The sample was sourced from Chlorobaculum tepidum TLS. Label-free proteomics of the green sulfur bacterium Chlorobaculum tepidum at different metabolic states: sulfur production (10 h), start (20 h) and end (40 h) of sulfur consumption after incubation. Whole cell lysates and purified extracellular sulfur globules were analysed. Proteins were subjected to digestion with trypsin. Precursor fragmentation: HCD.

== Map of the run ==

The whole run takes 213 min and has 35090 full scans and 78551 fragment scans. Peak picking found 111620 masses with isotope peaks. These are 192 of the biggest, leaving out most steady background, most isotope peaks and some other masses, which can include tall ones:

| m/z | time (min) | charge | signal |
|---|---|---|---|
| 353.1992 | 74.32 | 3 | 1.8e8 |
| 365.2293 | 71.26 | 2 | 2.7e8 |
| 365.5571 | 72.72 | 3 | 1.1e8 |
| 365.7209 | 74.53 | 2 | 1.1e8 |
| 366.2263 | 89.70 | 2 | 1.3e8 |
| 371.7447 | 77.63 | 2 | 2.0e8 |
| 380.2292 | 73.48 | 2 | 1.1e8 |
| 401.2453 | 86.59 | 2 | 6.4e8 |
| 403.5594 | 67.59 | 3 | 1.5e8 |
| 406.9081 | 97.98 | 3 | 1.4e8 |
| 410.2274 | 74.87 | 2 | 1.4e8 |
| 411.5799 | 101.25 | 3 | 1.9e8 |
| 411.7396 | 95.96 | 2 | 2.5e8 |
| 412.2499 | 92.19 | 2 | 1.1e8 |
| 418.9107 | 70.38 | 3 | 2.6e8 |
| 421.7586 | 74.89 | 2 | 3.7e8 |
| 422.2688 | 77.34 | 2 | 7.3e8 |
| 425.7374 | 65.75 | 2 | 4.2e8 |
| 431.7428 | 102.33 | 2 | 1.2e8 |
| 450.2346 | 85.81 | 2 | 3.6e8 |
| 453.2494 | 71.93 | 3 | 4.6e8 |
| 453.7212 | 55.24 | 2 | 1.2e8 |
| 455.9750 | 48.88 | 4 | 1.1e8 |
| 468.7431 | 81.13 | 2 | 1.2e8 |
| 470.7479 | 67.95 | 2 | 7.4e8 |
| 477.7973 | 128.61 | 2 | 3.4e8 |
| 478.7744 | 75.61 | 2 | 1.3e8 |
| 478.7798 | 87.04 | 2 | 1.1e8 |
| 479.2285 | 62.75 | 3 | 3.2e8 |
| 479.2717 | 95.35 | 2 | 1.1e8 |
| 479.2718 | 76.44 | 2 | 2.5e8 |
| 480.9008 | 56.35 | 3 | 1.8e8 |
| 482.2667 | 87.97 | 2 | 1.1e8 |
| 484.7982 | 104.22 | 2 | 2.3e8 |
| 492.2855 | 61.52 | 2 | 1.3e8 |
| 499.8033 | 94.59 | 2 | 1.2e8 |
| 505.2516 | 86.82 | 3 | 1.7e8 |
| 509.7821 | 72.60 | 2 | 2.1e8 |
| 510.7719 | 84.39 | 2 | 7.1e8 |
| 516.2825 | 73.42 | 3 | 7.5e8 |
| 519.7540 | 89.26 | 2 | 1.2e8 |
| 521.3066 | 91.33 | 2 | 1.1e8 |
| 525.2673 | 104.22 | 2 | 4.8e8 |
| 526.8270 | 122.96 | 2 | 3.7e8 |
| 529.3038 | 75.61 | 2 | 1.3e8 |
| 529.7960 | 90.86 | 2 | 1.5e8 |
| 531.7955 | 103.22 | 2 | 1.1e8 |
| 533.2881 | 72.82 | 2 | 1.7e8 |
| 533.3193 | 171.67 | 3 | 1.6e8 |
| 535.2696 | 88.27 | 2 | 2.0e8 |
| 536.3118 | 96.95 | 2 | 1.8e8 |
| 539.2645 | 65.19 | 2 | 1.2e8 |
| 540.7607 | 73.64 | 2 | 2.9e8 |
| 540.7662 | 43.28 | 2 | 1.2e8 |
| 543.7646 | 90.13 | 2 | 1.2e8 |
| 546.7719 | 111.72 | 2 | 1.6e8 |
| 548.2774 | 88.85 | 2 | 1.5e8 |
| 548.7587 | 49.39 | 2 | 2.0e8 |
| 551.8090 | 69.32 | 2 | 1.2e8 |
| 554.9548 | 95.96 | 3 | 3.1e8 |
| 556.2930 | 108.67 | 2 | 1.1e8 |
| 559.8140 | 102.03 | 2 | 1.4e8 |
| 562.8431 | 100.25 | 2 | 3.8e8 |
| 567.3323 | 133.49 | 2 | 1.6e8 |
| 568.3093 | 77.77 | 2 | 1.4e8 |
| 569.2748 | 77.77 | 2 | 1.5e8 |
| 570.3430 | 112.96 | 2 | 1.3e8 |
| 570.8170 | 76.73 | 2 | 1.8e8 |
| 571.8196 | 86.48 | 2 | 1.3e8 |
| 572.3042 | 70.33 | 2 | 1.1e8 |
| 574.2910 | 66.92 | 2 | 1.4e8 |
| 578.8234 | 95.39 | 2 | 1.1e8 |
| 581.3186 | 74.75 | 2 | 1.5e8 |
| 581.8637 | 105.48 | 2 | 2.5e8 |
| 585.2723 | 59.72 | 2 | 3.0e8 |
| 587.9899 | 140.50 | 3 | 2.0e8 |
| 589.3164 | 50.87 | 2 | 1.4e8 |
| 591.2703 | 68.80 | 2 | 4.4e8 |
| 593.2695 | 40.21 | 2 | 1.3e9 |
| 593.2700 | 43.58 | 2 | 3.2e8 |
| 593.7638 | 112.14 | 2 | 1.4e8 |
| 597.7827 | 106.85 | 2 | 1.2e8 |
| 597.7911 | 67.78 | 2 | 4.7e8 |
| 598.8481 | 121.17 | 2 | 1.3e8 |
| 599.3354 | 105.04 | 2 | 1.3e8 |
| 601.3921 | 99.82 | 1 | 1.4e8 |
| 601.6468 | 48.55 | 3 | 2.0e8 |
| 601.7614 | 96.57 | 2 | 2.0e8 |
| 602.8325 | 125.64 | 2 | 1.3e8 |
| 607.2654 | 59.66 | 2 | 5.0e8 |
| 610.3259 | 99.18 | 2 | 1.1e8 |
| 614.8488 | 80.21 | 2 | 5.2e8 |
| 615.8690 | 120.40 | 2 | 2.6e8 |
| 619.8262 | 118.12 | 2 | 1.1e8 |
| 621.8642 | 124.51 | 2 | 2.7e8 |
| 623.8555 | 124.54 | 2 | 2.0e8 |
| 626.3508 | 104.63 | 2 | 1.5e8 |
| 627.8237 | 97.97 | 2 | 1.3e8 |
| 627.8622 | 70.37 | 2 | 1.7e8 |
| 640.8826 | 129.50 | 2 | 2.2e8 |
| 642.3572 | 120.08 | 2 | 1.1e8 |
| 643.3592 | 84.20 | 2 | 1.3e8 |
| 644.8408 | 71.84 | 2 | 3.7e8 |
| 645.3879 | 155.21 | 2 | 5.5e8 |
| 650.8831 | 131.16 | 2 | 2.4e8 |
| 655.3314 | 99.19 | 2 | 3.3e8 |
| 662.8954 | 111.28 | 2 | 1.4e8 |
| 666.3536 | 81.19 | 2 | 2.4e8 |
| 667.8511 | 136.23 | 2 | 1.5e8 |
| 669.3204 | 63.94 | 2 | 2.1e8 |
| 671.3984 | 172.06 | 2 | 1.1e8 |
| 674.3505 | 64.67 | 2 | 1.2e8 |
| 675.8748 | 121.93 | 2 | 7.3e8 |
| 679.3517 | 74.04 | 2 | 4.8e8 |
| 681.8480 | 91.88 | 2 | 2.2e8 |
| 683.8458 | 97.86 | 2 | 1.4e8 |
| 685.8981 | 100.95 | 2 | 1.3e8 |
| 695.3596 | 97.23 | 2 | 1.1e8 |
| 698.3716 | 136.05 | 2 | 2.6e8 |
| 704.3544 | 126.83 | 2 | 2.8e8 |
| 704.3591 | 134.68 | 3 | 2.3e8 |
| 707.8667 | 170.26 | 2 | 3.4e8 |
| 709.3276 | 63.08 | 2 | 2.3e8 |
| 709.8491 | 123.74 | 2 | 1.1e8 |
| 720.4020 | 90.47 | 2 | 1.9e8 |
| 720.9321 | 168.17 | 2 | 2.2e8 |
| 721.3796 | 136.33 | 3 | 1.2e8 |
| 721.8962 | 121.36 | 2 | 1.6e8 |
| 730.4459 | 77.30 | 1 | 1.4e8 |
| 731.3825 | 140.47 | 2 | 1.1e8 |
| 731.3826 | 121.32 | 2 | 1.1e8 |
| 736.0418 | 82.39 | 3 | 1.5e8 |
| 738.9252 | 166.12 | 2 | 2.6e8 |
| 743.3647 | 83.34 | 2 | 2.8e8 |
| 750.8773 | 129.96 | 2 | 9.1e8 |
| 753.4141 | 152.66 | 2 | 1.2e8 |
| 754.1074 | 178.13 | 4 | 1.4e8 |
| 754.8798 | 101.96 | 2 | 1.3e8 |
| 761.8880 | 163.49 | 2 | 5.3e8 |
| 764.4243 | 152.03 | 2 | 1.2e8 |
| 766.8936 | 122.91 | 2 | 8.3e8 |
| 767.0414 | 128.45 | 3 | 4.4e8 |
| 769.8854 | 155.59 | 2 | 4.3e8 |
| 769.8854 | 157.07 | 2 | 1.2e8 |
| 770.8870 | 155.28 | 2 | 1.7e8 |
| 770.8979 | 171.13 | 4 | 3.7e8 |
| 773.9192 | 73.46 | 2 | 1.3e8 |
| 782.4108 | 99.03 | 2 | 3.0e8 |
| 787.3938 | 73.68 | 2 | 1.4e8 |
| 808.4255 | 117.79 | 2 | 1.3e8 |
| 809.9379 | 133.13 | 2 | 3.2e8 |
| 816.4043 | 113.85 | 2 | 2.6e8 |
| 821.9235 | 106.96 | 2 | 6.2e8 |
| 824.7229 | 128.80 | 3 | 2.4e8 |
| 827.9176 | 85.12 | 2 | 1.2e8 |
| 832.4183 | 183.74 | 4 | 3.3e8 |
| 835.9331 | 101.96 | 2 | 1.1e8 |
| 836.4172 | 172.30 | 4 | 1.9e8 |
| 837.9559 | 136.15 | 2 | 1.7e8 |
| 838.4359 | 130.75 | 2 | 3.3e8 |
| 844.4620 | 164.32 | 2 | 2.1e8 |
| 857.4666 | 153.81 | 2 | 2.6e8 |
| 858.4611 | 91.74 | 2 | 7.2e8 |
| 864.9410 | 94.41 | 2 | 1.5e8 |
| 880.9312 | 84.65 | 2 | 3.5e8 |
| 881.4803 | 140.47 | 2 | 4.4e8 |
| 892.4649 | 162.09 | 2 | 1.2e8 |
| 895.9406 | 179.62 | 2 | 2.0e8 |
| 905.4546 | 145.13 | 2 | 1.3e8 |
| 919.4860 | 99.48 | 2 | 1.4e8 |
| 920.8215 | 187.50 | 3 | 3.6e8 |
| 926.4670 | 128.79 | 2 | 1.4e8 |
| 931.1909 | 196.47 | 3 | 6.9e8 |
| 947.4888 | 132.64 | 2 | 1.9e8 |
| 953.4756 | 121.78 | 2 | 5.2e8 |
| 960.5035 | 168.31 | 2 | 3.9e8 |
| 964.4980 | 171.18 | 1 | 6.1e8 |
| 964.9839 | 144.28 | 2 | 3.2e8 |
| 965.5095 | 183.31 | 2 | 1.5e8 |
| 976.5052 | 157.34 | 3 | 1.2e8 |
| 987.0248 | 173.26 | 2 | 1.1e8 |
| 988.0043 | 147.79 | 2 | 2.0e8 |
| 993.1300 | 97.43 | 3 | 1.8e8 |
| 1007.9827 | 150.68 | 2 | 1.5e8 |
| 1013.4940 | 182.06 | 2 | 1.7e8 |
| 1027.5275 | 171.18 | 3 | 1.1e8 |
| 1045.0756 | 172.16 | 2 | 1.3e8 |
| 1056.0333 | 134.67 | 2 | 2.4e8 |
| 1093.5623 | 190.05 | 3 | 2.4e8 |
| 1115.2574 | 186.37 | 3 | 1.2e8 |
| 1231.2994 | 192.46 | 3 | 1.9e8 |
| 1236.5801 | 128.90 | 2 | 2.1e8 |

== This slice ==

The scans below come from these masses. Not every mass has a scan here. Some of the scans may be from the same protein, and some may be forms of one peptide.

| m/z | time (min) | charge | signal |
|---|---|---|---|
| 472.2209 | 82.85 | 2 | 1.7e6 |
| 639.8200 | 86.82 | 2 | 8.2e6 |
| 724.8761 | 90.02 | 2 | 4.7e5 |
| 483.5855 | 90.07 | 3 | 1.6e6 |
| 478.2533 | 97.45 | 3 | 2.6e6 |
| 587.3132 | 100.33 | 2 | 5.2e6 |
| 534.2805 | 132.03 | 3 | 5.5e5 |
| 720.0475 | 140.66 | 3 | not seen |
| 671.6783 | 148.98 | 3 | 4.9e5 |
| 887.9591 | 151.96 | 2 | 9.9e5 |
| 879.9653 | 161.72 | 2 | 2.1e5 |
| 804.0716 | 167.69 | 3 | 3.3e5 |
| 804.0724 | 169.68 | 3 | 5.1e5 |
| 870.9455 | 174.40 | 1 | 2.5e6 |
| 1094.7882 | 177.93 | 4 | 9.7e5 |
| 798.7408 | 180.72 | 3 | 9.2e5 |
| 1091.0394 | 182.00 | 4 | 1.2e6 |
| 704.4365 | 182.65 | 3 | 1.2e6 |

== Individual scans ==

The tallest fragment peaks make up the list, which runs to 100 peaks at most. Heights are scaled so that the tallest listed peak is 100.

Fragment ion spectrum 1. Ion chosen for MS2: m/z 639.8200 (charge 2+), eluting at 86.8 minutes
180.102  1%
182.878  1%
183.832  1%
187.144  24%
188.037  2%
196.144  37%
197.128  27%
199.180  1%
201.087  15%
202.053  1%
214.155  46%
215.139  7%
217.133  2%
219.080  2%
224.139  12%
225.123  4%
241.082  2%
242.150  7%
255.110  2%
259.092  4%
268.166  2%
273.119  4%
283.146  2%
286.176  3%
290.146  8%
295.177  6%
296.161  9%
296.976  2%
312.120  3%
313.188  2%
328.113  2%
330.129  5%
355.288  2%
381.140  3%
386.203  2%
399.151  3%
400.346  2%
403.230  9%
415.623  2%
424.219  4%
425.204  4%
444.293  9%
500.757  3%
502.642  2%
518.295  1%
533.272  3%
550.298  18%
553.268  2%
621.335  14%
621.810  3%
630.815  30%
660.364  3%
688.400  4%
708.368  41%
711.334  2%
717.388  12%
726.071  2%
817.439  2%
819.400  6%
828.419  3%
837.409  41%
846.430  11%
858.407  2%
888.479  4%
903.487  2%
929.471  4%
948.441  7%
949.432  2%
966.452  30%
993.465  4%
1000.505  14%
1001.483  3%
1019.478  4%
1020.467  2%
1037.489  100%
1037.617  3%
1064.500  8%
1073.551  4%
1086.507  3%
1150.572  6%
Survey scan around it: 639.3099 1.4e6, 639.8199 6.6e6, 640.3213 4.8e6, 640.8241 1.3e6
Candidate peptides:
1) QIAEESAFIDR [secure]
Source protein: Magnesium chelatase, subunit I, putative (CT0063, Q8KGA5)
Peak assignments: internal AE (201.087) | a2 (214.155) | b2-H2O (224.139) | b2-NH3 (225.123) | internal EE-H2O (241.082) | b2 (242.150) | internal EE (259.092) | y2-NH3 (273.119) | y2 (290.146) | b3-H2O (295.177) | b3-NH3 (296.161) | internal AEE-H2O (312.120) | b3 (313.188) | internal AEE (330.129) | y3-NH3 (386.203) | y3 (403.230) | b4-H2O (424.219) | b4-NH3 (425.204) | y4-NH3 (533.272) | y4 (550.298) | y5 (621.335) | prec-H2O++ (630.815) | y6 (708.368) | b7-H2O (711.334) | y7-H2O (819.400) | y7 (837.409) | b8-H2O (858.407) | y8-H2O (948.441) | y8-NH3 (949.432) | y8 (966.452) | y9-H2O (1019.478) | y9-NH3 (1020.467) | y9 (1037.489) | b10-H2O (1086.507) | y10 (1150.572)
Likely interfering peptide: TIAM[Oxidation]EGTDGLVR/2 at m/z 639.82, with b2 (215.139) | b3 (286.176) | y4 (444.293) | y6 (660.364) | y7 (717.388) | y8 (846.430) | y9 (993.465) | y10 (1064.500)

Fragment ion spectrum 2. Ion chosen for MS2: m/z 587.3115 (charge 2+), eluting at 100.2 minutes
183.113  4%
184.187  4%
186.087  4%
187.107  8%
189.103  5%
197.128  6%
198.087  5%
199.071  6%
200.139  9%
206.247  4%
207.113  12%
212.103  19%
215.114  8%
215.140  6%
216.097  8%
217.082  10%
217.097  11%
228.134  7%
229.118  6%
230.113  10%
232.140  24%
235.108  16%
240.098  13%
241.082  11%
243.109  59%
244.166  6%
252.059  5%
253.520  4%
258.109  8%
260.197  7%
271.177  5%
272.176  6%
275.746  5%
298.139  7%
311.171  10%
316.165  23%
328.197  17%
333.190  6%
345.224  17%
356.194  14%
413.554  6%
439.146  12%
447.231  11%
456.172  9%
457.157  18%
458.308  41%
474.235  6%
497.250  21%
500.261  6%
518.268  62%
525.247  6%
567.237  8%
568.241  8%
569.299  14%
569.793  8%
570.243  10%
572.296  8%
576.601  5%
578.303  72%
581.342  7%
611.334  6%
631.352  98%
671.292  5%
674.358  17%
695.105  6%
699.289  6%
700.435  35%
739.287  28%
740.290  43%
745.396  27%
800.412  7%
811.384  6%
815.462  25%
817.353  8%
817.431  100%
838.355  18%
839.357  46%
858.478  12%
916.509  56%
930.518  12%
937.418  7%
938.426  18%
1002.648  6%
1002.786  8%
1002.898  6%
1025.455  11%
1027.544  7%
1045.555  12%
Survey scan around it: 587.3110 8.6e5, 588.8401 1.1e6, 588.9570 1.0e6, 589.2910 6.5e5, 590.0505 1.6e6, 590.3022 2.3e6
Candidate peptides:
1) QETDLELLGR [secure]
Source protein: Magnesium chelatase, subunit I, putative (CT0063, Q8KGA5)
Peak assignments: y2-NH3 (215.114) | a2 (230.113) | y2 (232.140) | b2-H2O (240.098) | b2-NH3 (241.082) | b2 (258.109) | y3-NH3 (328.197) | y3 (345.224) | b4-H2O (456.172) | b4-NH3 (457.157) | y4 (458.308) | b5-NH3 (570.243) | prec-H2O++ (578.303) | b6-NH3 (699.289) | y6 (700.435) | b7-H2O (811.384) | y7 (815.462) | y8 (916.509) | y9-H2O (1027.544) | y9 (1045.555)
Likely interfering peptide: GANLWLANTGR/2 at m/z 586.81, with b3 (243.109) | y3 (333.190) | b4 (356.194) | y4 (447.231) | y5 (518.268) | y6 (631.352) | y7 (817.431) | y8 (930.518)

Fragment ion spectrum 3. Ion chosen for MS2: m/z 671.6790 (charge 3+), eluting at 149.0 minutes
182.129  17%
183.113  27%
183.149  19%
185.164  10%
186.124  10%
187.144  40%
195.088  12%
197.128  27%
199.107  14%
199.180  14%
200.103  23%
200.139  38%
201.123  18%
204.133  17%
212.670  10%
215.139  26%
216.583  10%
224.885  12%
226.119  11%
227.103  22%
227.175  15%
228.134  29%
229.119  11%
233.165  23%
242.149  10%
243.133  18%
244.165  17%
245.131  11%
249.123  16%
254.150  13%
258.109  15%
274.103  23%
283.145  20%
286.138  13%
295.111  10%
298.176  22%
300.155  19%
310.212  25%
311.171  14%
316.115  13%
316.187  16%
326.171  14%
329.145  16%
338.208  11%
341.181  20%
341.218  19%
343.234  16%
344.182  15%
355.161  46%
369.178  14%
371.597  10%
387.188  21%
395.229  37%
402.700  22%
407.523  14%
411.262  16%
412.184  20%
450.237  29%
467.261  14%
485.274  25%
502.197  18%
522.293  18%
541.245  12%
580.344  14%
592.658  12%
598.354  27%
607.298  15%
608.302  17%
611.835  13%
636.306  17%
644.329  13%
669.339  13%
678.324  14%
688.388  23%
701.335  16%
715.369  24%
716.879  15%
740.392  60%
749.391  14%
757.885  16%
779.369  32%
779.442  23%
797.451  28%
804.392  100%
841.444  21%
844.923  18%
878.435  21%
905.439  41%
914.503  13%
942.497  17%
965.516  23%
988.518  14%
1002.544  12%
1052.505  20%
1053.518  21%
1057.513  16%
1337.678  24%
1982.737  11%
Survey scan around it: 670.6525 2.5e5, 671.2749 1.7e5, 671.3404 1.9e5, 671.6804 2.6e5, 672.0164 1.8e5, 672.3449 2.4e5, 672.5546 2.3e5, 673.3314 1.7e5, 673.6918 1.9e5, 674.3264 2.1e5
Candidate peptides: unassigned
Seems to contain ions of: QVLSGIAQYFTPEQM[Oxidation]VGK/3 at m/z 671.34, with y2 (204.133) | b2 (228.134) | b3 (341.218) | y4 (450.237) | b5 (485.274) | b6 (598.354) | b8 (797.451) | y7 (804.392) | y8 (905.439) | y9 (1052.505)

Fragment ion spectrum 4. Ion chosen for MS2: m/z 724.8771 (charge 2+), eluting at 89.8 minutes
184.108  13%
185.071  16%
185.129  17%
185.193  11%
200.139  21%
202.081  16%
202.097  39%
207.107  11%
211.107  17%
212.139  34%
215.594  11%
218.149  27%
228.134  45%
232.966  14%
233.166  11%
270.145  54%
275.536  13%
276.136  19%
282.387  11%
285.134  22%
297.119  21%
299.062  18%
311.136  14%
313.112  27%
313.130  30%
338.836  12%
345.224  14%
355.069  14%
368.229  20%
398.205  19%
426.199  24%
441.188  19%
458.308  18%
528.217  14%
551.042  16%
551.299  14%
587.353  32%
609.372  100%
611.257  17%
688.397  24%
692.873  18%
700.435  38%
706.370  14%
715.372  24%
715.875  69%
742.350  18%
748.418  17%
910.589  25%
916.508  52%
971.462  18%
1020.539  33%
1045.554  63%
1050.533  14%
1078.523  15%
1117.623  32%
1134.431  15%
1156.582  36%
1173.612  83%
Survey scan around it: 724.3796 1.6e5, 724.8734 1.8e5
Relative to scan 2, the neutral mass is about 275.13 Da heavier. The peaks in common include that scan's y3, y4, y6, y8 and y9.
Candidate peptides:
1) M[Oxidation]KQETDLELLGR [secure]
Source protein: Magnesium chelatase, subunit I, putative (CT0063, Q8KGA5)
Peak assignments: b2-CH4SO (212.139) | b2 (276.136) | y3 (345.224) | y4 (458.308) | y5 (587.353) | prec-CH4SO++ (692.873) | y6 (700.435) | prec-H2O++ (715.875) | y8 (916.508) | y9 (1045.554) | y10-NH3 (1156.582) | y10 (1173.612)

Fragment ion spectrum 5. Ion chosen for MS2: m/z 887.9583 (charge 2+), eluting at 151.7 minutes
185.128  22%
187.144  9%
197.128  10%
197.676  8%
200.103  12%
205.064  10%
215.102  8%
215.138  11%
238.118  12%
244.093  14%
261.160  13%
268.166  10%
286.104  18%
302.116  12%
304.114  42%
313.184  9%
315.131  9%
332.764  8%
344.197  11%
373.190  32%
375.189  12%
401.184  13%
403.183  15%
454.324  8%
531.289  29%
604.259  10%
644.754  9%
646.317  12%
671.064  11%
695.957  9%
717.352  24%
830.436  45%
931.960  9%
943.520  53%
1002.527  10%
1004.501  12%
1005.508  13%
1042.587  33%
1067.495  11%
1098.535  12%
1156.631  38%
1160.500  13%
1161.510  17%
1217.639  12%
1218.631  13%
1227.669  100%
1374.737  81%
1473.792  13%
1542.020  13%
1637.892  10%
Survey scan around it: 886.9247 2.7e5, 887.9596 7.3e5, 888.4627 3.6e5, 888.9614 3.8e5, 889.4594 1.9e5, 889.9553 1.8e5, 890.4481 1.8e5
Candidate peptides:
1) M[Oxidation]GPVFANVILADEINR [secure]
Source protein: Magnesium chelatase, subunit I, putative (CT0063, Q8KGA5)
Peak assignments: internal LA (185.128) | internal PV (197.128) | b2 (205.064) | b3-CH4SO (238.118) | b3 (302.116) | internal PVF (344.197) | a4 (373.190) | b4 (401.184) | y4 (531.289) | y5 (646.317) | y6 (717.352) | y7 (830.436) | y8 (943.520) | y9 (1042.587) | y10 (1156.631) | y11 (1227.669) | y12 (1374.737)

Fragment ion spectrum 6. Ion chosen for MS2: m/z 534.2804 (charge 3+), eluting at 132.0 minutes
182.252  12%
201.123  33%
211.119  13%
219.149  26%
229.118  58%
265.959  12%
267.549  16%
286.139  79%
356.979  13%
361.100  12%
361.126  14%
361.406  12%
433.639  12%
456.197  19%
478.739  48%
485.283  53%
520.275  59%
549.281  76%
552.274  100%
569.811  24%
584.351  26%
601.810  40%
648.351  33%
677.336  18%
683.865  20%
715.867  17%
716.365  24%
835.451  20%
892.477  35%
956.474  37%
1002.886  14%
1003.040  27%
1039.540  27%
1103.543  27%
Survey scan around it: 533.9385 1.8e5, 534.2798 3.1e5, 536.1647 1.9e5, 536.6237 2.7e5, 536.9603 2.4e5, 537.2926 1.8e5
Candidate peptides:
1) GIDLVFGGGHVGLM[Oxidation]GR [probable]
Source protein: Cytokinin riboside 5'-monophosphate phosphoribohydrolase (CT1272, Q8KCY5)
Peak assignments: internal ID-CO (201.123) | internal ID (229.118) | b3 (286.139) | y10++ (478.739) | y5-CH4SO (485.283) | y11-CH4SO++ (520.275) | y5 (549.281) | y11++ (552.274) | y12-CH4SO++ (569.811) | y6-CH4SO (584.351) | y12++ (601.810) | y6 (648.351) | y14-CH4SO++ (683.865) | y14++ (715.867) | y14++ isotope (716.365) | y9-CH4SO (835.451) | y10-CH4SO (892.477) | y10 (956.474) | y11-CH4SO (1039.540) | y11 (1103.543)

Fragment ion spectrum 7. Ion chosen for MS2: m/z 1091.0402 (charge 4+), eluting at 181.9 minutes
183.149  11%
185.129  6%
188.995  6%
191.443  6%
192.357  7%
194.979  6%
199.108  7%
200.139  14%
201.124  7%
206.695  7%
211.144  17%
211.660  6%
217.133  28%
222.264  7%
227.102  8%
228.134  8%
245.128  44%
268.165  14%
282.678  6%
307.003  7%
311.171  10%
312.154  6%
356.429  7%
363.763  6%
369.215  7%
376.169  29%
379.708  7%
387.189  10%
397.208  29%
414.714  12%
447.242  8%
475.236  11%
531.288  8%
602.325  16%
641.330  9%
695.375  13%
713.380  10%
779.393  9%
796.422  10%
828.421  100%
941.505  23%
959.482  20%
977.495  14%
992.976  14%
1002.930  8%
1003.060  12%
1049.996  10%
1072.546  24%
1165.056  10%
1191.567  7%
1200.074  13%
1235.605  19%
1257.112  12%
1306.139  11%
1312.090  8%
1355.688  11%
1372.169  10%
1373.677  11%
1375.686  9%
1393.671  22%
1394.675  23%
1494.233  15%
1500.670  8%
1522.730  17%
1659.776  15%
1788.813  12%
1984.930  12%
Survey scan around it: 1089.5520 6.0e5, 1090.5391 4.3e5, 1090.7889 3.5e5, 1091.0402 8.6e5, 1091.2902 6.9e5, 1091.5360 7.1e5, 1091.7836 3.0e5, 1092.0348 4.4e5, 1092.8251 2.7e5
Candidate peptides:
1) QVTIGDVTYPLGEPFMVLATQNPVEHEGTYMLPEAQLDR as its M+2 isotope [probable]
Source protein: Magnesium chelatase, subunit I, putative (CT0063, Q8KGA5)
Peak assignments: internal PL-CO (183.149) | internal LA (185.129) | internal EP-CO (199.108) | a2 (200.139) | internal VT (201.124) | internal PL (211.144) | internal PF-CO (217.133) | internal EP (227.102) | b2 (228.134) | internal PF (245.128) | internal PLG (268.165) | b3-H2O (311.171) | b3-NH3 (312.154) | internal PFM (376.169) | internal TIGD (387.189) | internal PLGE (397.208) | y7++ (414.714) | internal PFMV (475.236) | y4 (531.288) | y5 (602.325) | internal PLGEPF (641.330) | b7-H2O (695.375) | b7 (713.380) | b8-H2O (796.422) | y7 (828.421) | y8 (941.505) | b9-H2O (959.482) | b9 (977.495) | y17++ (992.976) | y18++ (1049.996) | y9 (1072.546) | y21-NH3++ (1191.567) | y21++ (1200.074) | y10 (1235.605) | y23++ (1306.139) | b13-H2O (1355.688) | y12 (1393.671) | y12 isotope (1394.675) | y13 (1522.730) | y14 (1659.776) | y15 (1788.813) | y17 (1984.930)

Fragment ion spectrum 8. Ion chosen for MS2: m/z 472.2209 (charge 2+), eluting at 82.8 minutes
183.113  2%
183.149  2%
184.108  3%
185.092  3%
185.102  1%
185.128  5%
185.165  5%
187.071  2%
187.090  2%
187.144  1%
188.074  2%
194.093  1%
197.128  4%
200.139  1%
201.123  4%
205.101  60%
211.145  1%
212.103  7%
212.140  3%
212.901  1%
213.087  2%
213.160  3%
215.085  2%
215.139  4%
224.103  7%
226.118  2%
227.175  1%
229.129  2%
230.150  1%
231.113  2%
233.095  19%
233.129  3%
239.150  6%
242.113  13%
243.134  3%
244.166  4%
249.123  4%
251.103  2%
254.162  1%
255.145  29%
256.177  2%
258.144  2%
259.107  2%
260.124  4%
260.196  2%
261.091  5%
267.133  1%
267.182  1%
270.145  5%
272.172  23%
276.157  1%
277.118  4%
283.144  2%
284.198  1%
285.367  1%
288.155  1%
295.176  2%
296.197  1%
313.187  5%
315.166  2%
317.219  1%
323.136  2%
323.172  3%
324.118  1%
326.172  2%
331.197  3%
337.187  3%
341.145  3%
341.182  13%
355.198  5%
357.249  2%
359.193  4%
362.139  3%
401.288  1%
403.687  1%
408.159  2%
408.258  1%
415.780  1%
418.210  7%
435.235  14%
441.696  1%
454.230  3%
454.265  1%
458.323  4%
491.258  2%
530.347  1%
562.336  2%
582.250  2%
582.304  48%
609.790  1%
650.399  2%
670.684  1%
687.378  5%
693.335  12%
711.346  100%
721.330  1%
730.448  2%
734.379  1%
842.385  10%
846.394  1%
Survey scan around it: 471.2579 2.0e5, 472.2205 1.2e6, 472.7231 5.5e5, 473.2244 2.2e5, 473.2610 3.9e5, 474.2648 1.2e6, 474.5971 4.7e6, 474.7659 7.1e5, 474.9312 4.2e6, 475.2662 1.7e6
Candidate peptides:
1) TMEFYPR [secure]
Source protein: Magnesium chelatase, subunit I, putative (CT0063, Q8KGA5)
Peak assignments: a2 (205.101) | b2-H2O (215.085) | b2 (233.095) | internal EF-CO (249.123) | y2-H2O (254.162) | y2-NH3 (255.145) | internal EF-H2O (259.107) | internal ME (261.091) | y2 (272.172) | internal EF (277.118) | y4-NH3++ (283.144) | b3 (362.139) | internal MEF (408.159) | y3-NH3 (418.210) | y3 (435.235) | y4 (582.304) | y5-H2O (693.335) | y5 (711.346) | y6 (842.385)

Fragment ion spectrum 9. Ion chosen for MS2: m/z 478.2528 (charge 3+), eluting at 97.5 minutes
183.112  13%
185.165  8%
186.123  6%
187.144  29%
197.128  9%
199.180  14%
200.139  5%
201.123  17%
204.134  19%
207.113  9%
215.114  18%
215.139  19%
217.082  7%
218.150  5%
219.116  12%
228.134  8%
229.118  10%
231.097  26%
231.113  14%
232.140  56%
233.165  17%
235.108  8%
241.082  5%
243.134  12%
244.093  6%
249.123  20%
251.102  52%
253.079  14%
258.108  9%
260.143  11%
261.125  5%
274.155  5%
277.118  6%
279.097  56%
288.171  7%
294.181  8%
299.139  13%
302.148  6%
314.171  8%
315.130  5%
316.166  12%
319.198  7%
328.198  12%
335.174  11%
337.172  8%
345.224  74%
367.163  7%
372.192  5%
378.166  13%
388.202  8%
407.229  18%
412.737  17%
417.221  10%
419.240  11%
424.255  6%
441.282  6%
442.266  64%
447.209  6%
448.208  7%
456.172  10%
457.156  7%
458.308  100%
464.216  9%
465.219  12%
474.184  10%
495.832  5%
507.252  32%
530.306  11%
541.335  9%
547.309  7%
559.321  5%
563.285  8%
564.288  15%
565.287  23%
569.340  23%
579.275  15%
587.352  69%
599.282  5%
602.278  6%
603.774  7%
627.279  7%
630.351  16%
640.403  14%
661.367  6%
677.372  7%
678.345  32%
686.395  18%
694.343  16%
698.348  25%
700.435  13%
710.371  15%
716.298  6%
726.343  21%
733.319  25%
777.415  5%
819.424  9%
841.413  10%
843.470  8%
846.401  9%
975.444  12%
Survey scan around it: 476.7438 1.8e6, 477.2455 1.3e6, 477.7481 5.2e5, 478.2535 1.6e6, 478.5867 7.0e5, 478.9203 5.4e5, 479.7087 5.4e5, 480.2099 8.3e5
Compared with scan 4, the neutral mass is about 16.00 Da lighter. The peaks in common include scan 4's y3, y4, y5 and y6.
Candidate peptides:
1) MKQETDLELLGR [secure]
Source protein: Magnesium chelatase, subunit I, putative (CT0063, Q8KGA5)
Peak assignments: y2-NH3 (215.114) | y2 (232.140) | b2 (260.143) | y5++ (294.181) | y3-NH3 (328.198) | y3 (345.224) | b6++ (367.163) | b3 (388.202) | y4-NH3 (441.282) | y4 (458.308) | internal QETD (474.184) | y5-H2O (569.340) | y5 (587.352) | y6 (700.435) | b6-NH3 (716.298) | b6 (733.319) | b7 (846.401) | b8 (975.444)

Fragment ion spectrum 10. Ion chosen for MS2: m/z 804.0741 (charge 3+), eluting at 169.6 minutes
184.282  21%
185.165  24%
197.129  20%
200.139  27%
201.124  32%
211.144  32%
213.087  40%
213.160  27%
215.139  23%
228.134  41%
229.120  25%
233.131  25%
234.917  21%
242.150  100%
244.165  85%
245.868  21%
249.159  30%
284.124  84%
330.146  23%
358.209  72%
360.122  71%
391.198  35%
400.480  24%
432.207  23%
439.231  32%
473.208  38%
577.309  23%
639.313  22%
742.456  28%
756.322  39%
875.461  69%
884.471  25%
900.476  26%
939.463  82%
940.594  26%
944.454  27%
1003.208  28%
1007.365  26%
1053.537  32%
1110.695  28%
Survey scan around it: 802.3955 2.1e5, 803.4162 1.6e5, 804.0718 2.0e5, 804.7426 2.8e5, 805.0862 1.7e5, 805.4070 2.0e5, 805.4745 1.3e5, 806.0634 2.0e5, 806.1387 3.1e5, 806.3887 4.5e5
Candidate peptides:
1) IQFTPDM[Oxidation]LPADLIGTM[Oxidation]IYNPK [probable]
Source protein: Magnesium chelatase, subunit I, putative (CT0063, Q8KGA5)
Peak assignments: b2 (242.150) | y2 (244.165) | internal PAD (284.124) | y3 (358.209) | internal PDM[Oxidation] (360.122) | y6++ (391.198) | internal PDM[Oxidation]L (473.208) | y8-CH4SO (875.461) | y8 (939.463) | b8-H2O (944.454)

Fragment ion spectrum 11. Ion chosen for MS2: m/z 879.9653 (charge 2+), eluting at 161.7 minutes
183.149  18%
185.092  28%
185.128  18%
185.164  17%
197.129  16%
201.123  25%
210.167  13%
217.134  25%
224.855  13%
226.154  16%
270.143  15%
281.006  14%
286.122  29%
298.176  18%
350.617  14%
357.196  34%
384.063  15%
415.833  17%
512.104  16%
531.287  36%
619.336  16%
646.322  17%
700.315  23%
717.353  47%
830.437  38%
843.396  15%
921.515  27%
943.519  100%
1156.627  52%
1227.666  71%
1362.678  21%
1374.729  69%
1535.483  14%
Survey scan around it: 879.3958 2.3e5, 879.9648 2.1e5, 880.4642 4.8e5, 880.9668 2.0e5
Relative to scan 5, the neutral mass is about 15.99 Da lighter. Recurring here: that scan's y4, y5, y7, y8, y10, y11 and y12. Shifted by that mass: scan 5's b3 to 286.122.
Candidate peptides:
1) MGPVFANVILADEINR [secure]
Source protein: Magnesium chelatase, subunit I, putative (CT0063, Q8KGA5)
Peak assignments: internal LA (185.128) | internal PV (197.129) | b3 (286.122) | y4 (531.287) | y5 (646.322) | b7-NH3 (700.315) | y7 (830.437) | y8 (943.519) | y10 (1156.627) | y11 (1227.666) | y12 (1374.729)

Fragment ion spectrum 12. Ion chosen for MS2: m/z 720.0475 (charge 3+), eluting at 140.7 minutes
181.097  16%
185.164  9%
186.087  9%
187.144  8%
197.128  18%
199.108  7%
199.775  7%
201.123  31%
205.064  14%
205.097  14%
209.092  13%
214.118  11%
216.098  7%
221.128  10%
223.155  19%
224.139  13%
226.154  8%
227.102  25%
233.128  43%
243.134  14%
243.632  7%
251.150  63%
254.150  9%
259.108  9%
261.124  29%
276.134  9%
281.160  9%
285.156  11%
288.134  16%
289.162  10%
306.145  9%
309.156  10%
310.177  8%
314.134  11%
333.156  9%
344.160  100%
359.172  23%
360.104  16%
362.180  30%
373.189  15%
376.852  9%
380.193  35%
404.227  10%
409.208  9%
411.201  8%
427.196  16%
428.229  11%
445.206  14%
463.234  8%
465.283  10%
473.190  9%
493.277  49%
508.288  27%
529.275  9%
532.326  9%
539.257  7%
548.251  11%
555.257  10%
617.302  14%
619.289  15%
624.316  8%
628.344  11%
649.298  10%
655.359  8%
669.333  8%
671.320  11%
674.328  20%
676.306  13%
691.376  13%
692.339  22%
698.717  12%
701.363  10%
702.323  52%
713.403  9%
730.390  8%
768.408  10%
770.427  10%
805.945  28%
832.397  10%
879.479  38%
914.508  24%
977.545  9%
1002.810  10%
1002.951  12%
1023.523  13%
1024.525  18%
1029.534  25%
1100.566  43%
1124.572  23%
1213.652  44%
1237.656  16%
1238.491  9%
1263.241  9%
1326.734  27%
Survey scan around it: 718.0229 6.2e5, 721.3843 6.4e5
Against scan 5, the neutral mass is about 383.22 Da heavier. Shared peaks include scan 5's b2. Moved by the same mass: scan 5's y4 to 914.508 (y8 here), y5 to 1029.534 (y9 here), y6 to 1100.566 (y10 here), y7 to 1213.652 (y11 here), y8 to 1326.734 (y12 here).
Candidate peptides:
1) M[Oxidation]GPVFANVILADEINRSPAK [secure]
Source protein: Magnesium chelatase, subunit I, putative (CT0063, Q8KGA5)
Peak assignments: y2-NH3 (201.123) | b2 (205.064) | internal GPV (254.150) | internal ANV (285.156) | internal FAN (333.156) | internal PVFAN (529.275) | b5 (548.251) | b6 (619.289) | internal PVFANV (628.344) | b7-CH4SO (669.333) | prec-CH4SO+++ (698.717) | y13++ (713.403) | y14++ (770.427) | y15++ (805.945) | b8 (832.397) | y16++ (879.479) | y8 (914.508) | y18++ (977.545) | y9 (1029.534) | y10 (1100.566) | y11 (1213.652) | y12 (1326.734)

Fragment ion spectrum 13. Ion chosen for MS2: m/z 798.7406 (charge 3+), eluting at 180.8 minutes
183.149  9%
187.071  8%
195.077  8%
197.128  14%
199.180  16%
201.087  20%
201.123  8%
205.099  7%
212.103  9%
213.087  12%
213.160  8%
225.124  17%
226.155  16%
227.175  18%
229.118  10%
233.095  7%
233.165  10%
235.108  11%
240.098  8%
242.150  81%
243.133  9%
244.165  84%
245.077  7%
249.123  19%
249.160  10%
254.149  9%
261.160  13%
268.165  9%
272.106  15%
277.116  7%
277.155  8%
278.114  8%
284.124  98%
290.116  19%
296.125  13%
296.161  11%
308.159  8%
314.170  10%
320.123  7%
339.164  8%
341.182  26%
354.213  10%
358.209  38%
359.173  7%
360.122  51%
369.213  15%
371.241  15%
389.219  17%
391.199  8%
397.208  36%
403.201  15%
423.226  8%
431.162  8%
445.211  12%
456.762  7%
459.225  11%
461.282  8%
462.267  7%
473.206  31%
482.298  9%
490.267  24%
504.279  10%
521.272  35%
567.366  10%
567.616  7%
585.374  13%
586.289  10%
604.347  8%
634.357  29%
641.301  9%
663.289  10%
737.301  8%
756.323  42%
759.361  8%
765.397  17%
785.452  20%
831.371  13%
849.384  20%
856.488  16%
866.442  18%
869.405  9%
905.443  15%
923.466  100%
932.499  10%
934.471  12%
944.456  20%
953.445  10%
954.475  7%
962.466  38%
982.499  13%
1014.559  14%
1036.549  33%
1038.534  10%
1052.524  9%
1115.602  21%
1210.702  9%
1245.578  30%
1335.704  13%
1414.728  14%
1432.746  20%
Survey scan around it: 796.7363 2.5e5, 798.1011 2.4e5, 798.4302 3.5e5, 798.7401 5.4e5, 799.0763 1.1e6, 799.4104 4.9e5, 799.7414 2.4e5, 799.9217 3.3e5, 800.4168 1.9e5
Against scan 10, the neutral mass is about 16.00 Da lighter. Recurring here: scan 10's b2, y2 and y3. Moved by the same mass: that scan's y8 to 923.466.
Candidate peptides:
1) IQFTPDM[Oxidation]LPADLIGTMIYNPK [secure]
Source protein: Magnesium chelatase, subunit I, putative (CT0063, Q8KGA5)
Peak assignments: internal AD (187.071) | internal LI-CO (199.180) | internal DL-CO (201.123) | internal TM-CO (205.099) | internal NP (212.103) | internal PD (213.087) | b2-NH3 (225.124) | y2-H2O (226.155) | internal LI (227.175) | internal DL (229.118) | internal TM (233.095) | b2 (242.150) | y2 (244.165) | internal FT (249.123) | internal IY-CO (249.160) | internal GTM-H2O (272.106) | internal IY (277.155) | internal YN (278.114) | internal PAD (284.124) | internal GTM (290.116) | y3-NH3 (341.182) | y3 (358.209) | internal PDM[Oxidation] (360.122) | b3 (389.219) | internal IYN (391.199) | internal LPAD (397.208) | internal IGTM (403.201) | internal PDM[Oxidation]L (473.206) | b4 (490.267) | y4 (521.272) | y5 (634.357) | internal PDM[Oxidation]LPA (641.301) | y6 (765.397) | b7-H2O (831.371) | b7 (849.384) | y7 (866.442) | y8 (923.466) | a8 (934.471) | b8-H2O (944.456) | b8 (962.466) | y9 (1036.549) | b11 (1245.578) | y12 (1335.704) | y13-H2O (1414.728) | y13 (1432.746)

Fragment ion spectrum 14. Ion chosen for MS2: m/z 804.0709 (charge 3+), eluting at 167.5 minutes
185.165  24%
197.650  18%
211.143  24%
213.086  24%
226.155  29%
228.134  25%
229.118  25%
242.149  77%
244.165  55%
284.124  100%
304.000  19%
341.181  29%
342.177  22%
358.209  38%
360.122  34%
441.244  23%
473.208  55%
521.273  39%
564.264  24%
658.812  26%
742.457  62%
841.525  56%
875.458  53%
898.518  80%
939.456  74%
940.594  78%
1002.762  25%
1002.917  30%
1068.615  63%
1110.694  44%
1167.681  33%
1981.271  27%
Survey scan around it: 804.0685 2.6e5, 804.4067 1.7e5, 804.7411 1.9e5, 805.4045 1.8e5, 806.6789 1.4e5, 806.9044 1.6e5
The same precursor as scan 10, but 2 min earlier. Recurring here: that scan's b2, y2, y3 and y8.
Candidate peptides:
1) IQFTPDM[Oxidation]LPADLIGTM[Oxidation]IYNPK [probable]
Source protein: Magnesium chelatase, subunit I, putative (CT0063, Q8KGA5)
Peak assignments: y2-H2O (226.155) | b2 (242.149) | y2 (244.165) | internal PAD (284.124) | y3-NH3 (341.181) | y3 (358.209) | internal PDM[Oxidation] (360.122) | internal PDM[Oxidation]L (473.208) | y4 (521.273) | y8-CH4SO (875.458) | y8 (939.456)

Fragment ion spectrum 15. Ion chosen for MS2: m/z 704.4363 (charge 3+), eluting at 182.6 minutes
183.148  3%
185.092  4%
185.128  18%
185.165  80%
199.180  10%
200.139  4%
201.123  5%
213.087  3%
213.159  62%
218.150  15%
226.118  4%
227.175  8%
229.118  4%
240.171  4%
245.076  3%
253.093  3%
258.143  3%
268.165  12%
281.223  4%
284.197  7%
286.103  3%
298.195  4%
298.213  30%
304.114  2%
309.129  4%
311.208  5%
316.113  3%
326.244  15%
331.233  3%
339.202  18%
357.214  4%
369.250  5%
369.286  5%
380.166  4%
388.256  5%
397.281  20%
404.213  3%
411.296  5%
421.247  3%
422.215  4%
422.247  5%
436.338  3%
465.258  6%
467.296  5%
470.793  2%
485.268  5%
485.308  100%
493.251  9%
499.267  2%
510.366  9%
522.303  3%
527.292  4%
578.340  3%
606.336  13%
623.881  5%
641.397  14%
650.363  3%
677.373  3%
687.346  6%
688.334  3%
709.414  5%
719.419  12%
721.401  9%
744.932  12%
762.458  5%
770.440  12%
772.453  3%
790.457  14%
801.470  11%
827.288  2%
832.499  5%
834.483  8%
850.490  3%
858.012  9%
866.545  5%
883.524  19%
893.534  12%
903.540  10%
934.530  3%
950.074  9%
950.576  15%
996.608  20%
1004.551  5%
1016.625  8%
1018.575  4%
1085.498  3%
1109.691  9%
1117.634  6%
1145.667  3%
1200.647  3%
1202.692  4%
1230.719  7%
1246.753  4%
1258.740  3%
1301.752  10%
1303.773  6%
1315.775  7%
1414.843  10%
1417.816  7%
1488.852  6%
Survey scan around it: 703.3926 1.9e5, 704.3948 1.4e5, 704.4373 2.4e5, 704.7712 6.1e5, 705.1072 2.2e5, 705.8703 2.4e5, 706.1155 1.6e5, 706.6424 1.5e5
Candidate peptides:
1) VIIALLANGHLLLEGVPGLAK [secure]
Source protein: Magnesium chelatase, subunit I, putative (CT0063, Q8KGA5)
Peak assignments: internal IA (185.128) | a2 (185.165) | internal II-CO (199.180) | y2-H2O (200.139) | y2-NH3 (201.123) | b2 (213.159) | y2 (218.150) | internal II (227.175) | internal PGL (268.165) | internal IIA (298.213) | internal NGH (309.129) | b3 (326.244) | y3 (331.233) | internal PGLA (339.202) | internal ALLA (369.250) | a4 (369.286) | internal ANGH (380.166) | y4 (388.256) | b4 (397.281) | internal IIAL (411.296) | internal NGHL (422.215) | y5 (485.308) | b5 (510.366) | y12++ (623.881) | y7 (641.397) | y14++ (709.414) | y15++ (744.932) | y8 (770.440) | y16++ (801.470) | y17++ (858.012) | y9 (883.524) | y18++ (893.534) | y19++ (950.074) | y19++ isotope (950.576) | y10 (996.608) | y11 (1109.691) | y12 (1246.753) | y13 (1303.773) | y14 (1417.816) | y15 (1488.852)

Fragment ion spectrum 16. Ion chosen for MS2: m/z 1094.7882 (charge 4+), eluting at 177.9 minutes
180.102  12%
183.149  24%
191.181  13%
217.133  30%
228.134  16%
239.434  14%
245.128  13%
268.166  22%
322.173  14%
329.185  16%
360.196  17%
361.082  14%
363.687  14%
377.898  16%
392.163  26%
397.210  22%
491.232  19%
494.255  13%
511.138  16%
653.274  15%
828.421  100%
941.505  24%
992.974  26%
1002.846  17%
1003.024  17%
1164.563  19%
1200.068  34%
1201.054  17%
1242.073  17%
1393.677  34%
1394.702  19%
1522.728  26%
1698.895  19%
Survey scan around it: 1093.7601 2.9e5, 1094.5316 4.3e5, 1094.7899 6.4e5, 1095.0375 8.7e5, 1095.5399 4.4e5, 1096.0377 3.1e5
Candidate peptides:
1) QVTIGDVTYPLGEPFM[Oxidation]VLATQNPVEHEGTYMLPEAQLDR as its M+1 isotope [uncertain]
Source protein: Magnesium chelatase, subunit I, putative (CT0063, Q8KGA5), if the peptide is right
Peak assignments: internal PF-CO (217.133) | b2 (228.134) | internal PF (245.128) | internal PLG (268.166) | b3 (329.185) | internal M[Oxidation]VL (360.196) | internal PFM[Oxidation] (392.163) | internal PLGE (397.210) | internal PFM[Oxidation]V (491.232) | y7 (828.421) | y8 (941.505) | y17++ (992.974) | y21++ (1200.068) | y12 (1393.677) | y13 (1522.728)

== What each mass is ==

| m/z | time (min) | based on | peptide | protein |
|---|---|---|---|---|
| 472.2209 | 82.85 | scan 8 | TMEFYPR | Magnesium chelatase, subunit I, putative (Q8KGA5) |
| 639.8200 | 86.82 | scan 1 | QIAEESAFIDR | Magnesium chelatase, subunit I, putative (Q8KGA5) |
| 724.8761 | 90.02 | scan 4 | M[Oxidation]KQETDLELLGR | Magnesium chelatase, subunit I, putative (Q8KGA5) |
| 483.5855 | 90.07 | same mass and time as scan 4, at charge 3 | M[Oxidation]KQETDLELLGR | Magnesium chelatase, subunit I, putative (Q8KGA5) |
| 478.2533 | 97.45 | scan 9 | MKQETDLELLGR | Magnesium chelatase, subunit I, putative (Q8KGA5) |
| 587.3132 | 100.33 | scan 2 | QETDLELLGR | Magnesium chelatase, subunit I, putative (Q8KGA5) |
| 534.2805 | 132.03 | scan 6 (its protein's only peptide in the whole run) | GIDLVFGGGHVGLM[Oxidation]GR | Cytokinin riboside 5'-monophosphate phosphoribohydrolase (Q8KCY5) (rests on one peptide) |
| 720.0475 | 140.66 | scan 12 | M[Oxidation]GPVFANVILADEINRSPAK | Magnesium chelatase, subunit I, putative (Q8KGA5) |
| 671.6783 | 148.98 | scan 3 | unassigned | - |
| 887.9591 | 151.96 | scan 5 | M[Oxidation]GPVFANVILADEINR | Magnesium chelatase, subunit I, putative (Q8KGA5) |
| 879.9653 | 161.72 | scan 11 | MGPVFANVILADEINR | Magnesium chelatase, subunit I, putative (Q8KGA5) |
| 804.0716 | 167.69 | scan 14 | IQFTPDM[Oxidation]LPADLIGTM[Oxidation]IYNPK | Magnesium chelatase, subunit I, putative (Q8KGA5) |
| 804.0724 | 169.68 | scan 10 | IQFTPDM[Oxidation]LPADLIGTM[Oxidation]IYNPK | Magnesium chelatase, subunit I, putative (Q8KGA5) |
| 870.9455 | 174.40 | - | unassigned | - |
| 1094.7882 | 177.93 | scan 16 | QVTIGDVTYPLGEPFM[Oxidation]VLATQNPVEHEGTYMLPEAQLDR as its M+1 isotope (uncertain) | Magnesium chelatase, subunit I, putative (Q8KGA5), if the peptide is right |
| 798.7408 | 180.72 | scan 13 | IQFTPDM[Oxidation]LPADLIGTMIYNPK | Magnesium chelatase, subunit I, putative (Q8KGA5) |
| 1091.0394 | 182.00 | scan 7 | QVTIGDVTYPLGEPFMVLATQNPVEHEGTYMLPEAQLDR as its M+2 isotope | Magnesium chelatase, subunit I, putative (Q8KGA5) |
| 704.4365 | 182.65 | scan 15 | VIIALLANGHLLLEGVPGLAK | Magnesium chelatase, subunit I, putative (Q8KGA5) |

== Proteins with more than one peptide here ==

- Scans 1, 2, 4, 5, 7, 8, 9, 10, 11, 12, 13, 14 and 15: 9 peptides of Magnesium chelatase, subunit I, putative (CT0063, Q8KGA5). These scans cover residues 1-23, 42-62, 80-127 and 140-178 of its 332 residues. Scan 16 may belong here too.